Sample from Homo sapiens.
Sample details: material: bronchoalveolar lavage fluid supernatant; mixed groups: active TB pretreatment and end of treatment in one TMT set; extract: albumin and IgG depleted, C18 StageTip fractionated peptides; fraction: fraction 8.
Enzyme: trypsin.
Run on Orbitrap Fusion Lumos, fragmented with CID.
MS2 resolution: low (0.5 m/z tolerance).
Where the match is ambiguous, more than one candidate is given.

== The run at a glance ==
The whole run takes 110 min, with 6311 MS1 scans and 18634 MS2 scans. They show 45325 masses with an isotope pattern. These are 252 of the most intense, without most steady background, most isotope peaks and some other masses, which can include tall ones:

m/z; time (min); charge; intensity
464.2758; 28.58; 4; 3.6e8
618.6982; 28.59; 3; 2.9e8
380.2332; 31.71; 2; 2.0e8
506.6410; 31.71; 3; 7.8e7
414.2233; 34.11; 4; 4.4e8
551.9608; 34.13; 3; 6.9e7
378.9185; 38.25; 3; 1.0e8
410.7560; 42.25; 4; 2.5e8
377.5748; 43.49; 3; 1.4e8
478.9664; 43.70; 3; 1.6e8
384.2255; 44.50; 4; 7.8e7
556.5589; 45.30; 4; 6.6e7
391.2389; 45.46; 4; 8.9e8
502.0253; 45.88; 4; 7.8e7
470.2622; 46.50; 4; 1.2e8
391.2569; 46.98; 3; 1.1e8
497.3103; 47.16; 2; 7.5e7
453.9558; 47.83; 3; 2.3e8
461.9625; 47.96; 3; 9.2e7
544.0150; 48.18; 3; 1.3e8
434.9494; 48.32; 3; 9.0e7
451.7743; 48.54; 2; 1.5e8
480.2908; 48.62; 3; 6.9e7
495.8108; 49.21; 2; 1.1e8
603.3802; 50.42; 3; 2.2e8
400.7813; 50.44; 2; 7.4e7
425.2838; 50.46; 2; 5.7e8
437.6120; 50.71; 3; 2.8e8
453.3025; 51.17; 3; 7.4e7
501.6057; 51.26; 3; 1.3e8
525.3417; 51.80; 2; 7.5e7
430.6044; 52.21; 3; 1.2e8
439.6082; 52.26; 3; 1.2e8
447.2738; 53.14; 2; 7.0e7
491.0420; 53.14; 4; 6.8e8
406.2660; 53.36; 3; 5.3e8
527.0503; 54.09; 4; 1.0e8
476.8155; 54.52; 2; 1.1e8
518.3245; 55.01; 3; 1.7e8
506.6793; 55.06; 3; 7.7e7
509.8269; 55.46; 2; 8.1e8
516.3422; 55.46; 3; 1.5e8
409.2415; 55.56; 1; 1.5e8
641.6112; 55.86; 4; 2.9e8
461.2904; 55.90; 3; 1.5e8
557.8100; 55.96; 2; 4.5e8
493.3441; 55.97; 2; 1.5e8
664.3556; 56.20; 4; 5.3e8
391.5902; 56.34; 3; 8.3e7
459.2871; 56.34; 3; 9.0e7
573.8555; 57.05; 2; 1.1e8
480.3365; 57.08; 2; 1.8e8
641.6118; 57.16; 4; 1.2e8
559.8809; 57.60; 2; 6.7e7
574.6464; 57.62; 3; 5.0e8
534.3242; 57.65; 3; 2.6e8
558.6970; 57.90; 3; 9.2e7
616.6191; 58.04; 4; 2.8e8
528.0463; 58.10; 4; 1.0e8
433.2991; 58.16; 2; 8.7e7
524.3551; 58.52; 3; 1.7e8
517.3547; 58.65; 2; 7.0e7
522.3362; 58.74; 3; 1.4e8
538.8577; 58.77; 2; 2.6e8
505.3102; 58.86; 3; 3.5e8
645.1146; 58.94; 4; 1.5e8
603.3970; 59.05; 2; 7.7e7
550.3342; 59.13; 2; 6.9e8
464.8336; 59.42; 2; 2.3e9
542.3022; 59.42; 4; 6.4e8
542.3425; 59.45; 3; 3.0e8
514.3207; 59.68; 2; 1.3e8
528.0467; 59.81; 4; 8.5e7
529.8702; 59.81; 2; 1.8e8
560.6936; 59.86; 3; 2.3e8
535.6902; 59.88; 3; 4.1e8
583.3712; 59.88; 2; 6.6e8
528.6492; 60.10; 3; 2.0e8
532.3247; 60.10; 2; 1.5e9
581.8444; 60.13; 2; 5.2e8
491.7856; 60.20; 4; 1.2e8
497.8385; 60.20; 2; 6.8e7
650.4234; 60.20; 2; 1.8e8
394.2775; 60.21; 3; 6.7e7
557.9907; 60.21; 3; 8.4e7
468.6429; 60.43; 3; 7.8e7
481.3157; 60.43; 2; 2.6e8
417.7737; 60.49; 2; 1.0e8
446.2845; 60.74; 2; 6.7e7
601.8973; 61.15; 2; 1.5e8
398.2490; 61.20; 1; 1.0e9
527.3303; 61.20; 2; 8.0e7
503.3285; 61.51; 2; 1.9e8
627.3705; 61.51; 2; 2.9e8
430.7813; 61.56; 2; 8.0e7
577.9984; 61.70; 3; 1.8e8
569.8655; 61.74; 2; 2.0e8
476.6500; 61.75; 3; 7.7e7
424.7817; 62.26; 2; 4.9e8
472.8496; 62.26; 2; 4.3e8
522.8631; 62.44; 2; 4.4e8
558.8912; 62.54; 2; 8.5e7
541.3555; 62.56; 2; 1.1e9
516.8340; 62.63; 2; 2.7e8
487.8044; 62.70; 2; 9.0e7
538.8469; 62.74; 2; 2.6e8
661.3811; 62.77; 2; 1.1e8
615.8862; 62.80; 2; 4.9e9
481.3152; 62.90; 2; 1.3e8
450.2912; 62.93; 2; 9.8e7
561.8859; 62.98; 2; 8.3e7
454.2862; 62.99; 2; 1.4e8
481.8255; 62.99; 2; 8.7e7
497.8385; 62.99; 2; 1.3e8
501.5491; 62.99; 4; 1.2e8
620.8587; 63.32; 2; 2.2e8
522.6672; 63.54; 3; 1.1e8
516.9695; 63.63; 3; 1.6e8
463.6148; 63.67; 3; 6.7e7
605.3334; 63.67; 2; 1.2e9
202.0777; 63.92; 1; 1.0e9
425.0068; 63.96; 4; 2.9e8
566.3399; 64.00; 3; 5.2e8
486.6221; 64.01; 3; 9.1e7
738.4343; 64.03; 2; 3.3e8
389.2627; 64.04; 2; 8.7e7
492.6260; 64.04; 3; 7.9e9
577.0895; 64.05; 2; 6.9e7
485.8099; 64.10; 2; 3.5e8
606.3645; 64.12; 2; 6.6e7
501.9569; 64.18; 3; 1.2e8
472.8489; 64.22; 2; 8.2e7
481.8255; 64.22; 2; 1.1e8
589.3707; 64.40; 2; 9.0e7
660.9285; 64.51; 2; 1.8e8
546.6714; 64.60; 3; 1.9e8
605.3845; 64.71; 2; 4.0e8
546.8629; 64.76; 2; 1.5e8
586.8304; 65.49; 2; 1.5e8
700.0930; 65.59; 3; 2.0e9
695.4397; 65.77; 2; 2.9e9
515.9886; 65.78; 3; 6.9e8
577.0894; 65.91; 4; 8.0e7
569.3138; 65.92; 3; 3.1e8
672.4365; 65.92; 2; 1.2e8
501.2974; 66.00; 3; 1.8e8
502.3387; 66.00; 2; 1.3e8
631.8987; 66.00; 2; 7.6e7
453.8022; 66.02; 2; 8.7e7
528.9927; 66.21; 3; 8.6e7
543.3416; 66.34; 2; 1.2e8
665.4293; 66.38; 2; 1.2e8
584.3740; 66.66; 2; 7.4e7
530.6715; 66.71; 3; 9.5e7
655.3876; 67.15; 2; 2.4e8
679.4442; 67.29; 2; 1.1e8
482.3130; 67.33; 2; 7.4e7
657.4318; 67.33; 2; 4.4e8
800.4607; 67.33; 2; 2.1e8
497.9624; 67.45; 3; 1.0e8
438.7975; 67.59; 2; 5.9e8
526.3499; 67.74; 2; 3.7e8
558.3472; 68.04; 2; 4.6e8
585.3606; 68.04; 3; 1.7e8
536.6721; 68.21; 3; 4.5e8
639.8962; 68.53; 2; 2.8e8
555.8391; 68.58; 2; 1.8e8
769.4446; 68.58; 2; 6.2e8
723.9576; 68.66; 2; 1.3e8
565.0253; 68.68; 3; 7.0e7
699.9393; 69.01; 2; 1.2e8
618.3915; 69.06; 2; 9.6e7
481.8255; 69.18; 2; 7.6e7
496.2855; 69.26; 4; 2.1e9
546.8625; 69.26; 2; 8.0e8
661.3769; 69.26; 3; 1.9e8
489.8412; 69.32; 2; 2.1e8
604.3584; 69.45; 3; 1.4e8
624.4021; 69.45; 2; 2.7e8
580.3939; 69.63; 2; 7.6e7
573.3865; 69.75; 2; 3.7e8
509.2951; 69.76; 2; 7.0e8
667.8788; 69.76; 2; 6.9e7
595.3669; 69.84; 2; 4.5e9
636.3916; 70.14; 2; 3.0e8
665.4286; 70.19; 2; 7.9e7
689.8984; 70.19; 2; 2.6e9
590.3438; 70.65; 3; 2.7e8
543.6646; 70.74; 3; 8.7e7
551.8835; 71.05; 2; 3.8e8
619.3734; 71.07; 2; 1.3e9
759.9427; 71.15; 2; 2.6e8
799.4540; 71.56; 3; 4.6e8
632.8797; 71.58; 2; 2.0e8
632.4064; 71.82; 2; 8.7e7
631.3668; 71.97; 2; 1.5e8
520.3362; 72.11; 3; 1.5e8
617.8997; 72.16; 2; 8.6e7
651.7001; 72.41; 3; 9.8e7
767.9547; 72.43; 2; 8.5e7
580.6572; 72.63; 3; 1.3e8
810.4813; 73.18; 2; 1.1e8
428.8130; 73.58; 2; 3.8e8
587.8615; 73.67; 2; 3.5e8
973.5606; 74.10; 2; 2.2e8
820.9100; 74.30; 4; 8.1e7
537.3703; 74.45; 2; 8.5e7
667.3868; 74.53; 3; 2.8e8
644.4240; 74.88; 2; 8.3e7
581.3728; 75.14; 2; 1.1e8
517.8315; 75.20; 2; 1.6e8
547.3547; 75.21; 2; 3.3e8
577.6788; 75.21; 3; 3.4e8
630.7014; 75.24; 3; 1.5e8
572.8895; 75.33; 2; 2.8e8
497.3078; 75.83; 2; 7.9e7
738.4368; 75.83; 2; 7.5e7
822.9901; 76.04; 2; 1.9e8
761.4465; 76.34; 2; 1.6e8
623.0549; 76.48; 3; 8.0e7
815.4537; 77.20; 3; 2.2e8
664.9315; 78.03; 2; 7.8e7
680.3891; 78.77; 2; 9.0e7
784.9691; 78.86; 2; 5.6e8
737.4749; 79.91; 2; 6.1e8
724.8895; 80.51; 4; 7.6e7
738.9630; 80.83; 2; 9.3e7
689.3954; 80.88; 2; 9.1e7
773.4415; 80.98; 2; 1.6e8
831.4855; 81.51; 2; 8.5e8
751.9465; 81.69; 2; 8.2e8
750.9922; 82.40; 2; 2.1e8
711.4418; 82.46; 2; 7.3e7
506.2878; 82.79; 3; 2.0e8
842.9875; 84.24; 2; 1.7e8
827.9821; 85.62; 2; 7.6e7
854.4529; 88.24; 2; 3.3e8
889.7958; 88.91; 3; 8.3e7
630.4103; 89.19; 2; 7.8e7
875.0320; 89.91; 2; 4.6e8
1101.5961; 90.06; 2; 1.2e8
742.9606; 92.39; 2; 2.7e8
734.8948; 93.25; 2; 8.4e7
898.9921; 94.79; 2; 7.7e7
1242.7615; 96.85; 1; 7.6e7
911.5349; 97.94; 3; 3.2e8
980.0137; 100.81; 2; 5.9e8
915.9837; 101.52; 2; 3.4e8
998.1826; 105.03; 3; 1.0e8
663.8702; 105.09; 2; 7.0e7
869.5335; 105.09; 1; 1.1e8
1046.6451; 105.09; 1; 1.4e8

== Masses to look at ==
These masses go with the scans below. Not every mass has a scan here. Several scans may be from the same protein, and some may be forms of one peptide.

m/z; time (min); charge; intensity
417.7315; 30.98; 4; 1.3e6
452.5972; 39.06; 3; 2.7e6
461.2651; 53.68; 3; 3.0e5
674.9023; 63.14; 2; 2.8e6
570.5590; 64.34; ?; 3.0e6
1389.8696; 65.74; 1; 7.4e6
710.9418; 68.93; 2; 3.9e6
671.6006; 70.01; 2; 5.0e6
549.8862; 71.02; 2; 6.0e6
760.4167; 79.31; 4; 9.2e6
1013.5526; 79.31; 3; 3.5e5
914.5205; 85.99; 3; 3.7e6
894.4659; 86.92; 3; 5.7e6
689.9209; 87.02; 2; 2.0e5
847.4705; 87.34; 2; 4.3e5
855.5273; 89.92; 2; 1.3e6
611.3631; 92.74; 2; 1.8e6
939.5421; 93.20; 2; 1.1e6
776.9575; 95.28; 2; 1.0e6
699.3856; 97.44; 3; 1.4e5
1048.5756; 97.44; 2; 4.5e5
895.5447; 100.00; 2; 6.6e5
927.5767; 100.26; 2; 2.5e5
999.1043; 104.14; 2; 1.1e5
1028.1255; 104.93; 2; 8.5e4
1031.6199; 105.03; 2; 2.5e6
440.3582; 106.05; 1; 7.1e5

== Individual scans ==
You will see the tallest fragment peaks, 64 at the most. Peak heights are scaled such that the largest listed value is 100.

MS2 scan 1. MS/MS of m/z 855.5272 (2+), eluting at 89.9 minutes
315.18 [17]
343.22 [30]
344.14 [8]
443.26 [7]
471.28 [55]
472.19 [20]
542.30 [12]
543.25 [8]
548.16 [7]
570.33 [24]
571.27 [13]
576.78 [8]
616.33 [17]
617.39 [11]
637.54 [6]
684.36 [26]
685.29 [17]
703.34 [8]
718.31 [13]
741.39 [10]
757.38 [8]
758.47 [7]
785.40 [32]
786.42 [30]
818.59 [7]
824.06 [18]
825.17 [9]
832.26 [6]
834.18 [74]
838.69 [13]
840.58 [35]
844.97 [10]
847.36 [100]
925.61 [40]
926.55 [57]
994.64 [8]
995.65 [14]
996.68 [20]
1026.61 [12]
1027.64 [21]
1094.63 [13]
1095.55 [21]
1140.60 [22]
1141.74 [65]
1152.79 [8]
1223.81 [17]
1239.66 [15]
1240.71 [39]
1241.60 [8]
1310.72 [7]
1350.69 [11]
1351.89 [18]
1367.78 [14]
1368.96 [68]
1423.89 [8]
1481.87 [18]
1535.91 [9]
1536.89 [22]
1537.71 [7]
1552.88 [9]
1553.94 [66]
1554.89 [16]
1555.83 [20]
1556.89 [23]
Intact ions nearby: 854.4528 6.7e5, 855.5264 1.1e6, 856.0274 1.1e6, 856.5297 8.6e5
Fragment assignments:
616.33,y6
925.61,y9
1026.61,y10
1140.60,y11
1239.66,y12
1367.78,y13
343.22,b1
471.28,b2
570.33,b3
684.36,b4
785.40,b5
995.65,b7
1094.63,b8
1535.91,b13
1350.69,y13-17
315.18,a1
443.26,a2
757.38,a5
542.30,a3 or y5-17
847.36,precursor-17^2+
472.19,b2 13C
Assignment: [TMT6plex]-LQVNTPLVGASLLR
Est. probability: 0.99

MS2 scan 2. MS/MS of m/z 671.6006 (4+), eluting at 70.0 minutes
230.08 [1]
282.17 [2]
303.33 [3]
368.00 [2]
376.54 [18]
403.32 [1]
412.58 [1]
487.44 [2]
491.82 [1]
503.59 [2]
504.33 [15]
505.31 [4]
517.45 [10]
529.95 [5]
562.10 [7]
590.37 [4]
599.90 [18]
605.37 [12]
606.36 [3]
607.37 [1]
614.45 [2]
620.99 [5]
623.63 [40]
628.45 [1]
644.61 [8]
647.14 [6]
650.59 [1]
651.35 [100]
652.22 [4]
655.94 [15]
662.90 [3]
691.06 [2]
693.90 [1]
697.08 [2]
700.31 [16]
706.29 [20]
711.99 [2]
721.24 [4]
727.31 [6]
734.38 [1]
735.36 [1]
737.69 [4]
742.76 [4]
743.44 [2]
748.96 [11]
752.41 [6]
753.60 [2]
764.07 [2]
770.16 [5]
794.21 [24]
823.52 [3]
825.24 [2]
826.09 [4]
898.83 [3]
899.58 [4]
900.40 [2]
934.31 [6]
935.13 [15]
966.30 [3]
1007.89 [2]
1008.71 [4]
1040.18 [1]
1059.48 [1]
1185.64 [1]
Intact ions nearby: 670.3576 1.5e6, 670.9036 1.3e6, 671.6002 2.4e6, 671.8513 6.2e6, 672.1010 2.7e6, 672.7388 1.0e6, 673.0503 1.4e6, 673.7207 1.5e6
Fragment assignments:
504.33,y2
605.37,y3
303.33,y3^2+
752.41,y4
823.52,y5
517.45,y7^2+
742.76,y11^2+
826.09,b13^2+
376.54,y1 or y4^2+
505.31,y2 13C
606.36,y3 13C
753.60,y4 13C
Assignment: [TMT6plex]-GDTFSC[Carbamidomethyl]M[Oxidation]VGHEALPLAFTQK[TMT6plex]
Est. probability: 0.60

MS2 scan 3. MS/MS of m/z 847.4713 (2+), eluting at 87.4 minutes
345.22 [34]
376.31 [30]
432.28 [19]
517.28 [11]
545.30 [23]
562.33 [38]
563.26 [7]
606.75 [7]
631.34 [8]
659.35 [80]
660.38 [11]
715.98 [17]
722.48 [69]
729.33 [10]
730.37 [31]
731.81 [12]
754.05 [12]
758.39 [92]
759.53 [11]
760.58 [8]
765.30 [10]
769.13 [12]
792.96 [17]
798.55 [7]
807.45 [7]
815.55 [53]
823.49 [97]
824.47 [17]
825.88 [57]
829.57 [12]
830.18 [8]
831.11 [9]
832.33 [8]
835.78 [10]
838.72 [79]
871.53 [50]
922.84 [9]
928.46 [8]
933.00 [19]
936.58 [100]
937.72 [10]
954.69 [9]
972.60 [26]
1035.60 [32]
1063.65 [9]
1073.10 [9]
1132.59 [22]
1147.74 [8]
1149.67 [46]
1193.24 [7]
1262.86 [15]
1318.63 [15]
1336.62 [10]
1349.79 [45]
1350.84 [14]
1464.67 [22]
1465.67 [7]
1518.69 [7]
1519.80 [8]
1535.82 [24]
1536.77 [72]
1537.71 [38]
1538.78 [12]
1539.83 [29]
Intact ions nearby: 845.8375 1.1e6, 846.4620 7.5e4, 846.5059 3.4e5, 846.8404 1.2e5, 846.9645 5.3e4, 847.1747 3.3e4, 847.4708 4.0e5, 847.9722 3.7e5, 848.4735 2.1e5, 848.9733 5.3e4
Fragment assignments:
376.31,y1
562.33,y2
722.48,y3
823.49,y4
936.58,y5
1035.60,y6
1149.67,y7
1262.86,y8
1349.79,y9
345.22,b1
432.28,b2
545.30,b3
659.35,b4
758.39,b5
871.53,b6
972.60,b7
1132.59,b8
1318.63,b9
517.28,a3
631.34,a4
838.72,precursor-18^2+
563.26,y2 13C
660.38,b4 13C
759.53,b5 13C
824.47,y4 13C
937.72,y5 13C
1350.84,y9 13C
Assignment: [TMT6plex]-DSLNVLTC[Carbamidomethyl]WK[TMT6plex]
Est. probability: 0.99

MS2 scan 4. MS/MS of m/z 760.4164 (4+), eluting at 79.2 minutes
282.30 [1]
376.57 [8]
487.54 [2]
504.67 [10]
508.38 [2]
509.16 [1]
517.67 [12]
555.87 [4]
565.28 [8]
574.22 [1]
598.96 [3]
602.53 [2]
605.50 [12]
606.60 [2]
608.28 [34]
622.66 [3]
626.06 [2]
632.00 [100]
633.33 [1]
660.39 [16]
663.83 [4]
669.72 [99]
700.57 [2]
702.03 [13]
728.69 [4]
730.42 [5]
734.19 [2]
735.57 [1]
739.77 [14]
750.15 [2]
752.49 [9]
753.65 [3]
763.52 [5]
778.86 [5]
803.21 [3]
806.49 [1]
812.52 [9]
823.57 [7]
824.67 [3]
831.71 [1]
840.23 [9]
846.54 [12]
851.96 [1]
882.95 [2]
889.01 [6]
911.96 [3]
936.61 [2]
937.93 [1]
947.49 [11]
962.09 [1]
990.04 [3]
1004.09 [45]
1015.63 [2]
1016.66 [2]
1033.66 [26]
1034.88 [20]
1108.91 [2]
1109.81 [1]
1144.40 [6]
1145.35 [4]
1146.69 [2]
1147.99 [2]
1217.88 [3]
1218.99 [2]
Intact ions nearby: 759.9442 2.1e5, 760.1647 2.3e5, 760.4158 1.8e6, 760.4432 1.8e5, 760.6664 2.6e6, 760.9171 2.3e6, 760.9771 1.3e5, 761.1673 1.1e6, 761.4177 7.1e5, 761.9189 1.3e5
Fragment assignments:
605.50,y3
752.49,y4
823.57,y5
936.61,y6
1033.66,y7
517.67,y7^2+
700.57,b8^2+
608.28,b12^3+
632.00,b13^3+
669.72,b14^3+
702.03,b15^3+
739.77,b16^3+
1144.40,b17^2+
1015.63,y7-18
606.60,y3 13C
753.65,y4 13C
824.67,y5 13C
Assignment: [TMT6plex]-K[TMT6plex]GETFSC[Carbamidomethyl]MVGHEALPLAFTQK[TMT6plex]
Est. probability: 0.99

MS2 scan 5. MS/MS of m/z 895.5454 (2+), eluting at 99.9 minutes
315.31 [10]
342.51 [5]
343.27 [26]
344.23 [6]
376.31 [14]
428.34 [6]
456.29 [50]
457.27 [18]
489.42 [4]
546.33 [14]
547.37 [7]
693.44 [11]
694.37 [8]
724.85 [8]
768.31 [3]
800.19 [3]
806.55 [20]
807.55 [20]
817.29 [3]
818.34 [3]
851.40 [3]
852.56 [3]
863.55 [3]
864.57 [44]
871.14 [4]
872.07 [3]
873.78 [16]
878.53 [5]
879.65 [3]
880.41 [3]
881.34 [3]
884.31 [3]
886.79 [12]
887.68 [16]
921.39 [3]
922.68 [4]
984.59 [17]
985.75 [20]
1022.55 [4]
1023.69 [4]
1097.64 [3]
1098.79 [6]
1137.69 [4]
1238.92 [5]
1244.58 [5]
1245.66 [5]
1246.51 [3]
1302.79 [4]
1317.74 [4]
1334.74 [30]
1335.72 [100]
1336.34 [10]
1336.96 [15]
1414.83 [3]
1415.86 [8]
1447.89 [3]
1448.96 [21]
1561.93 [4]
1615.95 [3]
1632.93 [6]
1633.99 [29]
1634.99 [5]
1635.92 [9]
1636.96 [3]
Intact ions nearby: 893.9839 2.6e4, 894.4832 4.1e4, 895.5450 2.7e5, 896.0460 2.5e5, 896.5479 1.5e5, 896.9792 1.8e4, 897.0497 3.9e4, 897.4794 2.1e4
Fragment assignments:
376.31,y1
489.42,y2
546.33,y3
693.44,y4
806.55,y5
1022.55,y7
1334.74,y10
1447.89,y11
343.27,b1
456.29,b2
984.59,b7
1097.64,b8
1244.58,b9
1414.83,b11
1317.74,y10-17
315.31,a1
428.34,a2
886.79,precursor-18^2+
457.27,b2 13C
Assignment: [TMT6plex]-LLPTNTDIFGLK[TMT6plex]
Est. probability: 0.99

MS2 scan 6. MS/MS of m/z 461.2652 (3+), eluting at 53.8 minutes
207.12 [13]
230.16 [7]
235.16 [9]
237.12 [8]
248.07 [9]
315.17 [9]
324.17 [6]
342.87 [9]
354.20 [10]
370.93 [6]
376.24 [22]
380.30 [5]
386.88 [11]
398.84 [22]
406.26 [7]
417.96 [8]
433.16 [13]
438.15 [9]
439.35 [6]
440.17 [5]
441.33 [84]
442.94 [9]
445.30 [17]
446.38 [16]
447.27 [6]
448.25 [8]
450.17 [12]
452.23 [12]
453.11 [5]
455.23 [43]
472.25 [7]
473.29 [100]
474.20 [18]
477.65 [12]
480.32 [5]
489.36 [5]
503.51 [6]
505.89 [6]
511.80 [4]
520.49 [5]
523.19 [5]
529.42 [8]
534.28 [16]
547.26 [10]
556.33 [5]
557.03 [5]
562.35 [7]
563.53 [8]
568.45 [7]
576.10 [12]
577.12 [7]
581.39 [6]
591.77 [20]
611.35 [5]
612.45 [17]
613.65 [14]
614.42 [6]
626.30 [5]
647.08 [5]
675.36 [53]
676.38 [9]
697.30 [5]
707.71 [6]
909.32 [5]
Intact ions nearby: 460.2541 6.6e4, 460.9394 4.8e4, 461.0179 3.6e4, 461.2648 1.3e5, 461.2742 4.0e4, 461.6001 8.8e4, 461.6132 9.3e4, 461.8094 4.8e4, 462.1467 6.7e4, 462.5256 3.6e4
Fragment assignments:
376.24,y1
473.29,y2
354.20,y4^2+
576.10,b2
675.36,b3
386.88,b4^2+
909.32,b5
474.20,y2 13C
676.38,b3 13C
Assignment: [TMT6plex]-WC[Carbamidomethyl]VPHPK[TMT6plex]
Est. probability: 0.80

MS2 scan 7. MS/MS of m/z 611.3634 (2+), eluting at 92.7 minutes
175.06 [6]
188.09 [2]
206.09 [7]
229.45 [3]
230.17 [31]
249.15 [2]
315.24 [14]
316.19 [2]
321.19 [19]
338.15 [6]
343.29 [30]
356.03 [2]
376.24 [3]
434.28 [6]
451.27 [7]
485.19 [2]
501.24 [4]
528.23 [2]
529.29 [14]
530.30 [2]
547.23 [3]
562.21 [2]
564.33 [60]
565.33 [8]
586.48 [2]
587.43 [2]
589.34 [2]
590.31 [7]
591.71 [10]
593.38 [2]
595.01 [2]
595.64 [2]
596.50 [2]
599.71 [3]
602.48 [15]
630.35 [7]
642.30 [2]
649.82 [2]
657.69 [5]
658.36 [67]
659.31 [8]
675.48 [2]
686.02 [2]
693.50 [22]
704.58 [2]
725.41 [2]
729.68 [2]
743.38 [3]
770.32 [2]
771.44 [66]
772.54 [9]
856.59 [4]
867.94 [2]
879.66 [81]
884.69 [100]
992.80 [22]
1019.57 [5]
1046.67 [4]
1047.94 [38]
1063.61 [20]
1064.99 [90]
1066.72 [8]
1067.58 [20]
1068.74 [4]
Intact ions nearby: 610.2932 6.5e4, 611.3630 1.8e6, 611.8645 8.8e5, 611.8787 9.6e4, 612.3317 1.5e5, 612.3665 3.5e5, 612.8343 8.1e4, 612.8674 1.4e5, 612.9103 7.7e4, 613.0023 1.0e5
Fragment assignments:
175.06,y1
338.15,y2
451.27,y3
564.33,y4
693.50,y5
879.66,y6
343.29,b1
529.29,b2
658.36,b3
771.44,b4
884.69,b5
321.19,y2-17
434.28,y3-17
675.48,y5-18
315.24,a1
501.24,a2
630.35,a3
856.59,a5
1019.57,a6
602.48,precursor-18^2+
530.30,b2 13C
565.33,y4 13C
659.31,b3 13C
772.54,b4 13C
Assignment: [TMT6plex]-LWEIIYR
Est. probability: 0.99

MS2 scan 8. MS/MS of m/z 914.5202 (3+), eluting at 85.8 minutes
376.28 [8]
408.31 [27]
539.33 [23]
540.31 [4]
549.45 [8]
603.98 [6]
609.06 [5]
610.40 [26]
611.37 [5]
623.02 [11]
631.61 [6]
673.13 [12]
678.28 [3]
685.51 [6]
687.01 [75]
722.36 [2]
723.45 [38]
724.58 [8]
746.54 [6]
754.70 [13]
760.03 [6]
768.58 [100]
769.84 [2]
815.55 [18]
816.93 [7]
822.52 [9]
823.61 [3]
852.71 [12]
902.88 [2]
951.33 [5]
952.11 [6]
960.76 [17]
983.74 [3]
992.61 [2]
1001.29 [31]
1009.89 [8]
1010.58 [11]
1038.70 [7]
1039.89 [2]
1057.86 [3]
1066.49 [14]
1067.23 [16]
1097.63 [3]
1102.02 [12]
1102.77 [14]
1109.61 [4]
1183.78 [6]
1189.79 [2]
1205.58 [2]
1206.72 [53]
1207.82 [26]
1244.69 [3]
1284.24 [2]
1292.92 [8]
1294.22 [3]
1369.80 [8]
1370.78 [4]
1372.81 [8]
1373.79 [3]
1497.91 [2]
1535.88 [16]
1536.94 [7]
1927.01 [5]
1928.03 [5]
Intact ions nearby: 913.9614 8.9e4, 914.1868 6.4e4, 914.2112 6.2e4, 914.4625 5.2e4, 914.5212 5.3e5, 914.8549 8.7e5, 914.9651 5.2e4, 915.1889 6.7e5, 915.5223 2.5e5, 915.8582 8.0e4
Fragment assignments:
376.28,y1
539.33,y2
610.40,y3
723.45,y4
822.52,y5
1038.70,y7
1109.61,y8
1206.72,y9
603.98,y9^2+
1369.80,y10
685.51,y10^2+
1497.91,y11
1927.01,y15
815.55,b3
408.31,b3^2+
983.74,b5
1097.63,b6
549.45,b6^2+
1244.69,b7
623.02,b7^2+
1372.81,b8
687.01,b8^2+
1535.88,b9
768.58,b9^2+
816.93,b10^2+
852.71,b11^2+
960.76,b13^2+
1009.89,b14^2+
1066.49,b15^2+
1102.02,b16^2+
1183.78,b17^2+
1001.29,b14-18^2+
540.31,y2 13C
611.37,y3 13C
724.58,y4 13C
823.61,y5 13C
1039.89,y7 13C
1207.82,y9 13C
1370.78,y10 13C
1373.79,b8 13C
1536.94,b9 13C
1928.03,y15 13C
Assignment: [TMT6plex]-LK[TMT6plex]DPANFQYPAESVLAYK[TMT6plex]
Est. probability: 0.99

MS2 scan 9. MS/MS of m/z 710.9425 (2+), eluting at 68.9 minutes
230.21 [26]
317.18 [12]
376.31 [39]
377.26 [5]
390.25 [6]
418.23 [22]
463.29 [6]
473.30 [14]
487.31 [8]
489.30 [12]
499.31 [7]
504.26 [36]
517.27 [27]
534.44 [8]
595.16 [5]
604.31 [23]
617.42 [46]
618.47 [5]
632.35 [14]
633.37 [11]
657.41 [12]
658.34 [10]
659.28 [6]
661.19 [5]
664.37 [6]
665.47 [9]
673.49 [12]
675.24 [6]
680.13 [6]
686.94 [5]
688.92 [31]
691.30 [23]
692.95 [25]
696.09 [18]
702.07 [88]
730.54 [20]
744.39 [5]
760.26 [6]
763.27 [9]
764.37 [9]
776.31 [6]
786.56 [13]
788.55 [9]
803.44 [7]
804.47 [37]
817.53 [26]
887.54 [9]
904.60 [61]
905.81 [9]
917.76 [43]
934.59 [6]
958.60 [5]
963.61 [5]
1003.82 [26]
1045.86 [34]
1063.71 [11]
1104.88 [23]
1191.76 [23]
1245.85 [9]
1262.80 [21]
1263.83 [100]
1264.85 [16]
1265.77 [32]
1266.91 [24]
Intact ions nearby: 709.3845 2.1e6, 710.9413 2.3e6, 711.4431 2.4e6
Fragment assignments:
376.31,y1
504.26,y2
617.42,y3
730.54,y4
817.53,y5
904.60,y6
317.18,b1
418.23,b2
517.27,b3
604.31,b4
691.30,b5
804.47,b6
487.31,y2-17
887.54,y6-17
499.31,b3-18
786.56,b6-18
390.25,a2
489.30,a3
702.07,precursor-18^2+
377.26,y1 13C
618.47,y3 13C
Assignment: [TMT6plex]-STVSSLLQK[TMT6plex]
Est. probability: 0.99

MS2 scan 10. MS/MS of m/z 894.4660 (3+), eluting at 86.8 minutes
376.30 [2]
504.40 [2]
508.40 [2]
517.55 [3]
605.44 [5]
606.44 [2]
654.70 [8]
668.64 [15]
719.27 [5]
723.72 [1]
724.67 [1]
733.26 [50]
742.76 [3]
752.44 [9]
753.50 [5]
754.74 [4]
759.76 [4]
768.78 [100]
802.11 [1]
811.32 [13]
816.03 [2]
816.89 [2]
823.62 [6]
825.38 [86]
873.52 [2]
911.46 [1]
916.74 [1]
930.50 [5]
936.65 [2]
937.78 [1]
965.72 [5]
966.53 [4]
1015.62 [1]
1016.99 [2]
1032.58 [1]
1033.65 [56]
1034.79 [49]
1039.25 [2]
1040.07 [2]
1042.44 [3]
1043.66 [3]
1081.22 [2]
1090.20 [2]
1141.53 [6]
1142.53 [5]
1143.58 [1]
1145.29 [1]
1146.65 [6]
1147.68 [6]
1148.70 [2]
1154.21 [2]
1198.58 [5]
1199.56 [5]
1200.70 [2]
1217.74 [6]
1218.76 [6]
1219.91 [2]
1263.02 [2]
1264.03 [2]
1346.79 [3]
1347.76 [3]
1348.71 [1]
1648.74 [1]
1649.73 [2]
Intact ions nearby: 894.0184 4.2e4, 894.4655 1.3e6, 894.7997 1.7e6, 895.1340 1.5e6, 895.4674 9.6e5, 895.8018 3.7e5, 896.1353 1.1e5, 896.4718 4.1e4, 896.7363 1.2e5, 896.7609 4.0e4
Relative to scan 4, this peptide measures about 357.26 Da lighter. Recurring here: scan 4's y3, y4, y5, y6, y7 and y7^2+. Shifted by that mass, divided by the ion's charge: scan 4's b17^2+ to 965.72 (b16^2+ here).
Fragment assignments:
376.30,y1
504.40,y2
605.44,y3
752.44,y4
823.62,y5
936.65,y6
1033.65,y7
517.55,y7^2+
1146.65,y8
1217.74,y9
1346.79,y10
911.46,b6
1042.44,b7
1141.53,b8
1198.58,b9
668.64,b10^2+
733.26,b11^2+
768.78,b12^2+
1648.74,b13
825.38,b13^2+
965.72,b16^2+
1039.25,b17^2+
811.32,y13-18^2+
606.44,y3 13C
753.50,y4 13C
937.78,y6 13C
1142.53,b8 13C
1218.76,y9 13C
1347.76,y10 13C
Assignment: [TMT6plex]-GETFSC[Carbamidomethyl]MVGHEALPLAFTQK[TMT6plex]
Est. probability: 0.99

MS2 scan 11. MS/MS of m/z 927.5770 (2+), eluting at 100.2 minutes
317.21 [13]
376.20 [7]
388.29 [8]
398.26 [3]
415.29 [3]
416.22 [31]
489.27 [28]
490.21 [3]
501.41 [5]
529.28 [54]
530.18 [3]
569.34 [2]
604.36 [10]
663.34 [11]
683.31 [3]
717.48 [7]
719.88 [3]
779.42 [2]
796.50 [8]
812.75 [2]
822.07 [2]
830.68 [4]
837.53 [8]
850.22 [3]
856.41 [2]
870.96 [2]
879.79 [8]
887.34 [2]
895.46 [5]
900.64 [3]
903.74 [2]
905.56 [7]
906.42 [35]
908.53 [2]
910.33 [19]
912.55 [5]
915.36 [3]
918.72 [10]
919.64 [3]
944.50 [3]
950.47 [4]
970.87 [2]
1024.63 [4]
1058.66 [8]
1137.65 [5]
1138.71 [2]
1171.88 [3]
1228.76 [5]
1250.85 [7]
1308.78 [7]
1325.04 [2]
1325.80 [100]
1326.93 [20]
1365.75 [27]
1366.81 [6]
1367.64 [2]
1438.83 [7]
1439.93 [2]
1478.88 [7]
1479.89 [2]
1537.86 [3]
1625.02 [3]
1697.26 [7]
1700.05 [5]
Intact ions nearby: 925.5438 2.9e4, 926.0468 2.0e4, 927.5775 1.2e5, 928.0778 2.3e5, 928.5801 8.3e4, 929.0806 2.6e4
Fragment assignments:
376.20,y1
489.27,y2
604.36,y3
717.48,y4
944.50,y6
1058.66,y7
1228.76,y9
1325.80,y10
663.34,y10^2+
1438.83,y11
719.88,y11^2+
1537.86,y12
317.21,b1
416.22,b2
529.28,b3
683.31,b5
796.50,b6
1024.63,b8
1137.65,b9
1250.85,b10
1365.75,b11
1478.88,b12
1308.78,y10-17
398.26,b2-18
388.29,a2
501.41,a3
918.72,precursor-18^2+
490.21,y2 13C
530.18,b3 13C
1138.71,b9 13C
1326.93,y10 13C
1366.81,b11 13C
1439.93,y11 13C
1479.89,b12 13C
Assignment: [TMT6plex]-SVIPGLNNIIDIK[TMT6plex]
Est. probability: 0.99

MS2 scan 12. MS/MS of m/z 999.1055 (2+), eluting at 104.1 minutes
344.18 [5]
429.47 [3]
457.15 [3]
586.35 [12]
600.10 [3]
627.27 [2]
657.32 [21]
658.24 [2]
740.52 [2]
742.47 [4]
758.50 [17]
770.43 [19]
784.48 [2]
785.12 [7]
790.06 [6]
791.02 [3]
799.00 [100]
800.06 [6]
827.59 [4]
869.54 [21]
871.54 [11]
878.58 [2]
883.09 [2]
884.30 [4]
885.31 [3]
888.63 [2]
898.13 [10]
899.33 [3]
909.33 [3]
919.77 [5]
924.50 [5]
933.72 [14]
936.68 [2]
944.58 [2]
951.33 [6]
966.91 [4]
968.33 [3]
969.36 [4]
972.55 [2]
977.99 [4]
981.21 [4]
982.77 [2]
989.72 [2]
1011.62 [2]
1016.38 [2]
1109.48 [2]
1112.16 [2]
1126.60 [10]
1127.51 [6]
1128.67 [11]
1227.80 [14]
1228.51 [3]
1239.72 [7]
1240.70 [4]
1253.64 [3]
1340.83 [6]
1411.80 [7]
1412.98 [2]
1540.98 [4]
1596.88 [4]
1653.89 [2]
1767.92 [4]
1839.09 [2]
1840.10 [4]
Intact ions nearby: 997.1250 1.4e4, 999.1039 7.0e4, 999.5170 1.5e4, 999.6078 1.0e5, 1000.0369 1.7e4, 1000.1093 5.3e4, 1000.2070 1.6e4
Fragment assignments:
758.50,y5
871.54,y6
1128.67,y8
1227.80,y9
1340.83,y10
1411.80,y11
1540.98,y12
1653.89,y13
827.59,y13^2+
344.18,b1
457.15,b2
586.35,b3
657.32,b4
770.43,b5
869.54,b6
1126.60,b8
1239.72,b9
1596.88,b10
799.00,b10^2+
898.13,b12^2+
933.72,b13^2+
740.52,y5-18
742.47,a5
658.24,b4 13C
1127.51,b8 13C
1240.70,b9 13C
1412.98,y11 13C
Assignment: [TMT6plex]-NLEAIVQEIK[TMT6plex]PTAL
Est. probability: 0.99

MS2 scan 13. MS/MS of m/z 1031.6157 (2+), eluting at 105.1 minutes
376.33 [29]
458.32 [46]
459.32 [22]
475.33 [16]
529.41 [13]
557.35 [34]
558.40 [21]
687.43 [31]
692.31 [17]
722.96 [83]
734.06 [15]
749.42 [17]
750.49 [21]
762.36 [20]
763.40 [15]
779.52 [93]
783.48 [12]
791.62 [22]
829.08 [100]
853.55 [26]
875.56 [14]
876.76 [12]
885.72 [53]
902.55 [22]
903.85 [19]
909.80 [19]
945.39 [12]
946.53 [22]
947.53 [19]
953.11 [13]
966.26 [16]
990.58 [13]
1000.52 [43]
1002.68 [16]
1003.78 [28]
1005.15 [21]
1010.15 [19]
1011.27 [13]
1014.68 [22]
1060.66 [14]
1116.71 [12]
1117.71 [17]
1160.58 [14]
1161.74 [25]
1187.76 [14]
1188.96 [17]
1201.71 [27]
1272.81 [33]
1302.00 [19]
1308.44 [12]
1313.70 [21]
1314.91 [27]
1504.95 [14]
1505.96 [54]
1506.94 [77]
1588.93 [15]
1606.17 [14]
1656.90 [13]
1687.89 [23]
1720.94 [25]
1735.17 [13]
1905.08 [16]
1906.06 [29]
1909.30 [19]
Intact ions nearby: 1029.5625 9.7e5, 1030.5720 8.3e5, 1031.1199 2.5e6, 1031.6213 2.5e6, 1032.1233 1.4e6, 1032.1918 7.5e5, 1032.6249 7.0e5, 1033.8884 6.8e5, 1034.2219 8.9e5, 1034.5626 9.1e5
Fragment assignments:
376.33,y1
475.33,y2
1002.68,y7
1504.95,y11
458.32,b2
557.35,b3
783.48,b5
946.53,b6
1116.71,b8
529.41,a3
Assignment: [TMT6plex]-VEVPEYLGPLLFVK[TMT6plex] as its M+1 isotope
Est. probability: 0.50

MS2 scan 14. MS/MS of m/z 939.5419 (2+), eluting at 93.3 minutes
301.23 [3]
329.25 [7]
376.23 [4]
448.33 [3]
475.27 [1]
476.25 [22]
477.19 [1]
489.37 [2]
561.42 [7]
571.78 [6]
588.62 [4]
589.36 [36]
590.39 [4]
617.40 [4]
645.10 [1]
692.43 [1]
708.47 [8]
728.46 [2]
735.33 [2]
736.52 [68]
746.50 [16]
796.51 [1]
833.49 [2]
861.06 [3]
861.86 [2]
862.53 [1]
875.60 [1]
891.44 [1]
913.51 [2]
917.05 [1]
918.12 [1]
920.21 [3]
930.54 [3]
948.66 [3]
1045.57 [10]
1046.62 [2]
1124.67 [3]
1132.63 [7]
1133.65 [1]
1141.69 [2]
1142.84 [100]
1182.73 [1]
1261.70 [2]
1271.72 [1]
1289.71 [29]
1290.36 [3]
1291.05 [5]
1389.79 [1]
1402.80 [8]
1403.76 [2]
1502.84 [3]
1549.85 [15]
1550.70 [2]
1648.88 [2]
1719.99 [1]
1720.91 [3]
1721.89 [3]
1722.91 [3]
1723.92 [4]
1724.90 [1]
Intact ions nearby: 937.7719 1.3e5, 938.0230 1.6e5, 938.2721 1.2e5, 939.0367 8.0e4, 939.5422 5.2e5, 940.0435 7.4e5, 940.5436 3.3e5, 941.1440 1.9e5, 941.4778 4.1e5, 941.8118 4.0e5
Fragment assignments:
376.23,y1
489.37,y2
617.40,y3
746.50,y4
948.66,y6
1549.85,y9
329.25,b1
1132.63,b6
1261.70,b7
1502.84,b9
1045.57,y7-18
913.51,b4-17
301.23,a1
1133.65,b6 13C
1550.70,y9 13C
Assignment: [TMT6plex]-VK[TMT6plex]EDSDEQIK[TMT6plex]
Est. probability: 0.99

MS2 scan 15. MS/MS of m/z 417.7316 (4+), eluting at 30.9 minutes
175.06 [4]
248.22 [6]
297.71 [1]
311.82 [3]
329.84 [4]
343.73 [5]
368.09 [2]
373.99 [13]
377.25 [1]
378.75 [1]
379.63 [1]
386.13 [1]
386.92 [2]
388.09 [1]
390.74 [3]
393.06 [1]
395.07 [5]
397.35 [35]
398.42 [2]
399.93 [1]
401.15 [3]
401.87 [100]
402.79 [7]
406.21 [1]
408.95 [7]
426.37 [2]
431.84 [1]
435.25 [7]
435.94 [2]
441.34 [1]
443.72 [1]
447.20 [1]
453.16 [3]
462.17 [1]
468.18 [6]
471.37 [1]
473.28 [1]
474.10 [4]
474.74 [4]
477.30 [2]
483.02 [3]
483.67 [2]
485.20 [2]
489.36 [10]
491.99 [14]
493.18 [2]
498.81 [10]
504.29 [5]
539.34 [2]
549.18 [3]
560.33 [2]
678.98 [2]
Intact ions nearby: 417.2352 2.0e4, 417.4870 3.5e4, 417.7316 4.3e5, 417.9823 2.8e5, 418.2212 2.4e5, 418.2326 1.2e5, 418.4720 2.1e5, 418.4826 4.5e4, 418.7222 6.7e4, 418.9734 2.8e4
Fragment assignments: nothing assigned
Assignment: unassigned

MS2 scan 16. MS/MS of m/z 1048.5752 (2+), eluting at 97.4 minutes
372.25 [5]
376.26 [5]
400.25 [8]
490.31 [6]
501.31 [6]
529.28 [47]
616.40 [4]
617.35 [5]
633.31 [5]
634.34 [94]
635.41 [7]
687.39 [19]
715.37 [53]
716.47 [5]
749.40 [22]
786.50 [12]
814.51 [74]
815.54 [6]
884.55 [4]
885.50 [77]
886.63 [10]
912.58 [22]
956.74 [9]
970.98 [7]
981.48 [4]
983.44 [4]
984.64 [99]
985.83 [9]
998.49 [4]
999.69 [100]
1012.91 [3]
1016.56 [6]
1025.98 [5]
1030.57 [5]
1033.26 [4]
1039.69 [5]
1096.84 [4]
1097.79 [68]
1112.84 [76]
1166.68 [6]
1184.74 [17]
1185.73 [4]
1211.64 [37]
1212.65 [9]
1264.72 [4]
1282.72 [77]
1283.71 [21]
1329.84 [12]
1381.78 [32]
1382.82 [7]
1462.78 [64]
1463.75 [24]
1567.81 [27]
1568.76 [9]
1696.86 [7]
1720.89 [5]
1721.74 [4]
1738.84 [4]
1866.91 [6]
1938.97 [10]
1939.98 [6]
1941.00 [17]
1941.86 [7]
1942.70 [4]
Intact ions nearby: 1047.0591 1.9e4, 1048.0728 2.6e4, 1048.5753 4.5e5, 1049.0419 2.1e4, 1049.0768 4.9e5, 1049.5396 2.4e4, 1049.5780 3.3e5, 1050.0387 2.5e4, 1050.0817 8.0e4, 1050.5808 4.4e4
Fragment assignments:
376.26,y1
490.31,y2
634.34,y4
749.40,y5
912.58,y6
999.69,y7
1112.84,y8
1211.64,y9
1282.72,y10
1381.78,y11
1567.81,y12
1696.86,y13
400.25,b2
529.28,b3
715.37,b4
814.51,b5
885.50,b6
984.64,b7
1097.79,b8
1184.74,b9
1462.78,b11
1720.89,b14
616.40,y4-18
617.35,y4-17
981.48,y7-18
1264.72,y10-18
1166.68,b9-18
1329.84,b10-18
372.25,a2
501.31,a3
687.39,a4
786.50,a5
1039.69,precursor-18^2+
635.41,y4 13C
716.47,b4 13C
815.54,b5 13C
886.63,b6 13C
985.83,b7 13C
1185.73,b9 13C
1212.65,y9 13C
1283.71,y10 13C
1382.82,y11 13C
1463.75,b11 13C
1568.76,y12 13C
1721.74,b14 13C
Assignment: [TMT6plex]-GLEWVAVISYDGSNK[TMT6plex]
Est. probability: 0.99

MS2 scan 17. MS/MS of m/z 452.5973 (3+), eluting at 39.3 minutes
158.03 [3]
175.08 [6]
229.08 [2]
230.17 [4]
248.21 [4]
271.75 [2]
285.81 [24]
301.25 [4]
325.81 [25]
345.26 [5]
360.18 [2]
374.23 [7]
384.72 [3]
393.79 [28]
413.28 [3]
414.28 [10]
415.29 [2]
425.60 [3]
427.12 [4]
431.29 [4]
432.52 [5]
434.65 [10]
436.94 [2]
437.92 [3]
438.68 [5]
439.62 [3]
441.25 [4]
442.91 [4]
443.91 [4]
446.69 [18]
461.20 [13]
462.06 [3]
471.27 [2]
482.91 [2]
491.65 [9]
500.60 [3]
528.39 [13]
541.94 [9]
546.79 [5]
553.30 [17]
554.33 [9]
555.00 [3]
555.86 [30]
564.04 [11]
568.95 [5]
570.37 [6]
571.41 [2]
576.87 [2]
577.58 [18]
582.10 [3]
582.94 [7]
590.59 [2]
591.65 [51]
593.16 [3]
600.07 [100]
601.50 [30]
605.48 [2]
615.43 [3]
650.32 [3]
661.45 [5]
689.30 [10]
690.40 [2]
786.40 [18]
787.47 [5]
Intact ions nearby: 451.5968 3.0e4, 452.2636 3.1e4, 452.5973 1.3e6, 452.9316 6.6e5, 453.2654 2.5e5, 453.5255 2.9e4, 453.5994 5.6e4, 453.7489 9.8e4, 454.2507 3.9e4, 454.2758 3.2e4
Fragment assignments:
175.08,y1
374.23,y3
461.20,y4
689.30,y6
345.26,y6^2+
786.40,y7
393.79,y7^2+
528.39,y9^2+
301.25,b1
414.28,b2
570.37,b3
285.81,b3^2+
491.65,b7^2+
555.86,b8^2+
591.65,b9^2+
158.03,y1-17
553.30,b3-17
446.69,precursor-18^3+
415.29,b2 13C
462.06,y4 13C
571.41,b3 13C
690.40,y6 13C
787.47,y7 13C
Assignment: [TMT6plex]-ALRPPMSQAR
Est. probability: 0.99

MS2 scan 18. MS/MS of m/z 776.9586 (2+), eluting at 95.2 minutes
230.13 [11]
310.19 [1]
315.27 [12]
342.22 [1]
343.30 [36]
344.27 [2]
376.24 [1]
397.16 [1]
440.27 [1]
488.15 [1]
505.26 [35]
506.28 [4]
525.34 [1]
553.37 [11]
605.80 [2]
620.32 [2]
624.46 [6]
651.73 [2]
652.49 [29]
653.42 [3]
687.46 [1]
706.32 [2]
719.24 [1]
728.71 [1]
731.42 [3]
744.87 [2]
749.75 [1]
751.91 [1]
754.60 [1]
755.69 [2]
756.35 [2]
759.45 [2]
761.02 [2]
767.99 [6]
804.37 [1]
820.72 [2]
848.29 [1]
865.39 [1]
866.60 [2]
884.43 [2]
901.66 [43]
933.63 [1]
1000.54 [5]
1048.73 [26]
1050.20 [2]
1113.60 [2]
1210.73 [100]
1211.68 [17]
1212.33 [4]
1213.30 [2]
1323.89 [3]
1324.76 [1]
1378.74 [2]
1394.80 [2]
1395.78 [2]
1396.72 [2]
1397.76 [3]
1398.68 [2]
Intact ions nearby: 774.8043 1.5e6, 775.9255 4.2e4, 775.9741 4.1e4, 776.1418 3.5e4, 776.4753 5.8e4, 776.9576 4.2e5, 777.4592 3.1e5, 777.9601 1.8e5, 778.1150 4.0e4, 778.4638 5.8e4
Fragment assignments:
505.26,y4
620.32,y5
901.66,y8
1000.54,y9
1210.73,y11
343.30,b1
553.37,b3
652.49,b4
820.72,b6
933.63,b7
1048.73,b8
884.43,y8-17
731.42,b5-18
315.27,a1
624.46,a4
767.99,precursor-18^2+
506.28,y4 13C
653.42,b4 13C
1211.68,y11 13C
Assignment: [TMT6plex]-LPLVPALDGC[Carbamidomethyl]LR
Est. probability: 0.99

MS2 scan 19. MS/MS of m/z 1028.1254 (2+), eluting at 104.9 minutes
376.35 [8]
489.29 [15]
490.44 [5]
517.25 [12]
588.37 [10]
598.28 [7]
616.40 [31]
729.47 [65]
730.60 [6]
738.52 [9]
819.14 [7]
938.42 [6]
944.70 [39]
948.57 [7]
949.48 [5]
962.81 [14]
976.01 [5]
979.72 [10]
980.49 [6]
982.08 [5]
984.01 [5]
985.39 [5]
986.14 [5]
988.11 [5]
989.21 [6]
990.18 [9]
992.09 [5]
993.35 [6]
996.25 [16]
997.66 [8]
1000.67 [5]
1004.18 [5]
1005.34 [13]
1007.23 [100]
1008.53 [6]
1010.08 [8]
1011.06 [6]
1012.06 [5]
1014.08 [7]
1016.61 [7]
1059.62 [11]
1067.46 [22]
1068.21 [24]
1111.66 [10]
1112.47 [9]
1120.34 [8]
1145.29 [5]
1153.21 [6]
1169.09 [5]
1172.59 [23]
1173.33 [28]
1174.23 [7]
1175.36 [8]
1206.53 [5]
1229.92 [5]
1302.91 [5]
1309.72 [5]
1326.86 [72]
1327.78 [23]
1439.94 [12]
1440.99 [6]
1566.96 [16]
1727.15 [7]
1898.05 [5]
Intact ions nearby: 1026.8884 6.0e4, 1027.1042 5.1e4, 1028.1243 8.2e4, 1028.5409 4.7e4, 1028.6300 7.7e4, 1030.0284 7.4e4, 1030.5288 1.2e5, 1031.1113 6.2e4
Relative to scan 11, this peptide measures about 201.10 Da heavier. Recurring here: scan 11's y1 and y6. Moved by the same mass: scan 11's b11 to 1566.96 (b13 here).
Fragment assignments:
376.35,y1
944.70,y6
1059.62,y7
1172.59,y8
1229.92,y9
1326.86,y10
1439.94,y11
1727.15,y14
517.25,b3
616.40,b4
729.47,b5
1111.66,b9
1566.96,b13
1309.72,y10-17
598.28,b4-18
588.37,a4
489.29,y2 or a3
730.60,b5 13C
1327.78,y10 13C
1440.99,y11 13C
Assignment: [TMT6plex]-VTSVIPGLN[Deamidated]NIIDIK[TMT6plex]
Est. probability: 0.99

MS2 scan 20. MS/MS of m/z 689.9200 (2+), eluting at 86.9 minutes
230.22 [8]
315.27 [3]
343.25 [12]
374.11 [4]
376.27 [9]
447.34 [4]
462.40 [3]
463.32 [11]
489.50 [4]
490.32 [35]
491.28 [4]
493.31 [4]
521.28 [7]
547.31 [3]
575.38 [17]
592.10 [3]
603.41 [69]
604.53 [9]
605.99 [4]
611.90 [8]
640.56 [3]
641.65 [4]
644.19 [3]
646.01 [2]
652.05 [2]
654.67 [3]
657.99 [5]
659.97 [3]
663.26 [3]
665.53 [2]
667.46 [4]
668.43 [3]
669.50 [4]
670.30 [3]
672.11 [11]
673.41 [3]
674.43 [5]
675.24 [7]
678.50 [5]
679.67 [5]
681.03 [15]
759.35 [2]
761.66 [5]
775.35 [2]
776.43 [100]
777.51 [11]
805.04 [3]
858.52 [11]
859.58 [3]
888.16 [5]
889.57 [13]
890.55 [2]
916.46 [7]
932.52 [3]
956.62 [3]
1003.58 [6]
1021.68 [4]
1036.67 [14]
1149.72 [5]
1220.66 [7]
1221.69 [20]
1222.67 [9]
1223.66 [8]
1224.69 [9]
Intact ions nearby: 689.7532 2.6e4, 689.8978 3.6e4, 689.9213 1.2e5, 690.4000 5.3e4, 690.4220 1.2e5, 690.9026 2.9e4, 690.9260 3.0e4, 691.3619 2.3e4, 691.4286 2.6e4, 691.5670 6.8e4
Fragment assignments:
376.27,y1
463.32,y2
776.43,y5
889.57,y6
1036.67,y7
343.25,b1
490.32,b2
603.41,b3
916.46,b6
1003.58,b7
315.27,a1
462.40,a2
575.38,a3
681.03,precursor-18^2+
491.28,b2 13C
604.53,b3 13C
777.51,y5 13C
890.55,y6 13C
Assignment: [TMT6plex]-LFLPSESK[TMT6plex]
Est. probability: 0.99

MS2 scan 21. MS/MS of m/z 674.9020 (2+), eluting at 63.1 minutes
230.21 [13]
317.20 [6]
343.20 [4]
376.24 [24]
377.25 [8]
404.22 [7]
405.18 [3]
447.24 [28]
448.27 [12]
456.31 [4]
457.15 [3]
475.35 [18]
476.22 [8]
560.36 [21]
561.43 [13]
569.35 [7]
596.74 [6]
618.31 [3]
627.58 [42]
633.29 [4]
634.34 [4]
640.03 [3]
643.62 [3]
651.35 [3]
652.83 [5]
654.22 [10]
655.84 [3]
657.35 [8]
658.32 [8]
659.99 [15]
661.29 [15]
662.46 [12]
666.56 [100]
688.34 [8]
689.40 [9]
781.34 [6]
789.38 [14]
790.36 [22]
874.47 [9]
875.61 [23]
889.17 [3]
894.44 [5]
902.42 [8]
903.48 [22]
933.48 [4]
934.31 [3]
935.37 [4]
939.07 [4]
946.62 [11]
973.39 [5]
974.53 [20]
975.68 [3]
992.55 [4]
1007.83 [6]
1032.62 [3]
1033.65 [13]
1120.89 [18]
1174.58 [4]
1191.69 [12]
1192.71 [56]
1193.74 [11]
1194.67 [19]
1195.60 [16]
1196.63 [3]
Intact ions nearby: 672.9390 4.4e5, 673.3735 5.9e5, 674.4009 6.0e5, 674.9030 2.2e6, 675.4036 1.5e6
Fragment assignments:
560.36,y3
688.34,y4
874.47,y5
1032.62,y7
317.20,b1
404.22,b2
475.35,b3
661.29,b4
789.38,b5
902.42,b6
973.39,b7
633.29,a4
376.24,y1 or a2
447.24,y2 or a3
Assignment: [TMT6plex]-SSAWQLAK[TMT6plex]
Est. probability: 0.99

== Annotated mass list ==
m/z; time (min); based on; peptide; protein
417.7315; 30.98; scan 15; unlabelled; -
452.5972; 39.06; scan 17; [TMT6plex]-ALRPPMSQAR; CAPS
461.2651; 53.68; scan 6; [TMT6plex]-WC[Carbamidomethyl]VPHPK[TMT6plex] (uncertain); GBP1 (or a close relative), if the peptide is right
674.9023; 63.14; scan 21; [TMT6plex]-SSAWQLAK[TMT6plex]; BPIFA2
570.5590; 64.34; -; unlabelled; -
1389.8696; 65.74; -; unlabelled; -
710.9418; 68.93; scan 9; [TMT6plex]-STVSSLLQK[TMT6plex]; BPIFA2
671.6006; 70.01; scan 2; [TMT6plex]-GDTFSC[Carbamidomethyl]M[Oxidation]VGHEALPLAFTQK[TMT6plex] (uncertain); IGHA1, if the peptide is right
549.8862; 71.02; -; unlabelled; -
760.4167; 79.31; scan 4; [TMT6plex]-K[TMT6plex]GETFSC[Carbamidomethyl]MVGHEALPLAFTQK[TMT6plex]; Immunoglobulin alpha-2 heavy chain (P0DOX2) (or a close relative)
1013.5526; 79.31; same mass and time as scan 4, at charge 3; [TMT6plex]-K[TMT6plex]GETFSC[Carbamidomethyl]MVGHEALPLAFTQK[TMT6plex]; Immunoglobulin alpha-2 heavy chain (P0DOX2) (or a close relative)
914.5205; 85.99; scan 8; [TMT6plex]-LK[TMT6plex]DPANFQYPAESVLAYK[TMT6plex]; NQO1
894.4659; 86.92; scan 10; [TMT6plex]-GETFSC[Carbamidomethyl]MVGHEALPLAFTQK[TMT6plex]; Immunoglobulin alpha-2 heavy chain (P0DOX2) (or a close relative)
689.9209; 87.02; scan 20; [TMT6plex]-LFLPSESK[TMT6plex]; CD44
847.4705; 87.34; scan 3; [TMT6plex]-DSLNVLTC[Carbamidomethyl]WK[TMT6plex]; ALOX15
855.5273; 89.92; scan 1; [TMT6plex]-LQVNTPLVGASLLR; BPIFA1
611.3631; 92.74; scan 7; [TMT6plex]-LWEIIYR; ALOX15
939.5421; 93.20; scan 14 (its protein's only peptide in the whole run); [TMT6plex]-VK[TMT6plex]EDSDEQIK[TMT6plex]; UACA (rests on one peptide)
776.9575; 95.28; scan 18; [TMT6plex]-LPLVPALDGC[Carbamidomethyl]LR; SHBG
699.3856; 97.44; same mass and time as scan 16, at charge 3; [TMT6plex]-GLEWVAVISYDGSNK[TMT6plex]; IGHV3-30-5 (or a close relative)
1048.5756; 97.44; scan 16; [TMT6plex]-GLEWVAVISYDGSNK[TMT6plex]; IGHV3-30-5 (or a close relative)
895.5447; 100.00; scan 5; [TMT6plex]-LLPTNTDIFGLK[TMT6plex]; BPIFA2
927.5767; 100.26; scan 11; [TMT6plex]-SVIPGLNNIIDIK[TMT6plex]; BPIFA1
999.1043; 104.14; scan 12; [TMT6plex]-NLEAIVQEIK[TMT6plex]PTAL; ME1
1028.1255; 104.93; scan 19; [TMT6plex]-VTSVIPGLN[Deamidated]NIIDIK[TMT6plex]; BPIFA1
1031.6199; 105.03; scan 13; [TMT6plex]-VEVPEYLGPLLFVK[TMT6plex] as its M+1 isotope (only a guess); ALOX15, if the peptide is right
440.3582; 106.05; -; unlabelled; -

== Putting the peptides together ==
- Scans 1, 11 and 19: 3 peptides of BPI fold-containing family A member 1 (BPIFA1, Q9NP55). These scans cover residues 95-109 and 139-152 of its 256 residues.
- Scans 3 and 7: 2 peptides of Polyunsaturated fatty acid lipoxygenase ALOX15 (ALOX15, P16050). These scans cover residues 189-198 and 467-473 of its 662 residues. Scan 13 may belong here too.
- Scans 4 and 10: 2 peptides of Immunoglobulin alpha-2 heavy chain (P0DOX2). These scans cover residues 409-429 of its 455 residues. Each could also come from a close relative.
- Scans 5, 9 and 21: 3 peptides of BPI fold-containing family A member 2 (BPIFA2, Q96DR5). These scans cover residues 68-75, 92-103 and 206-214 of its 249 residues.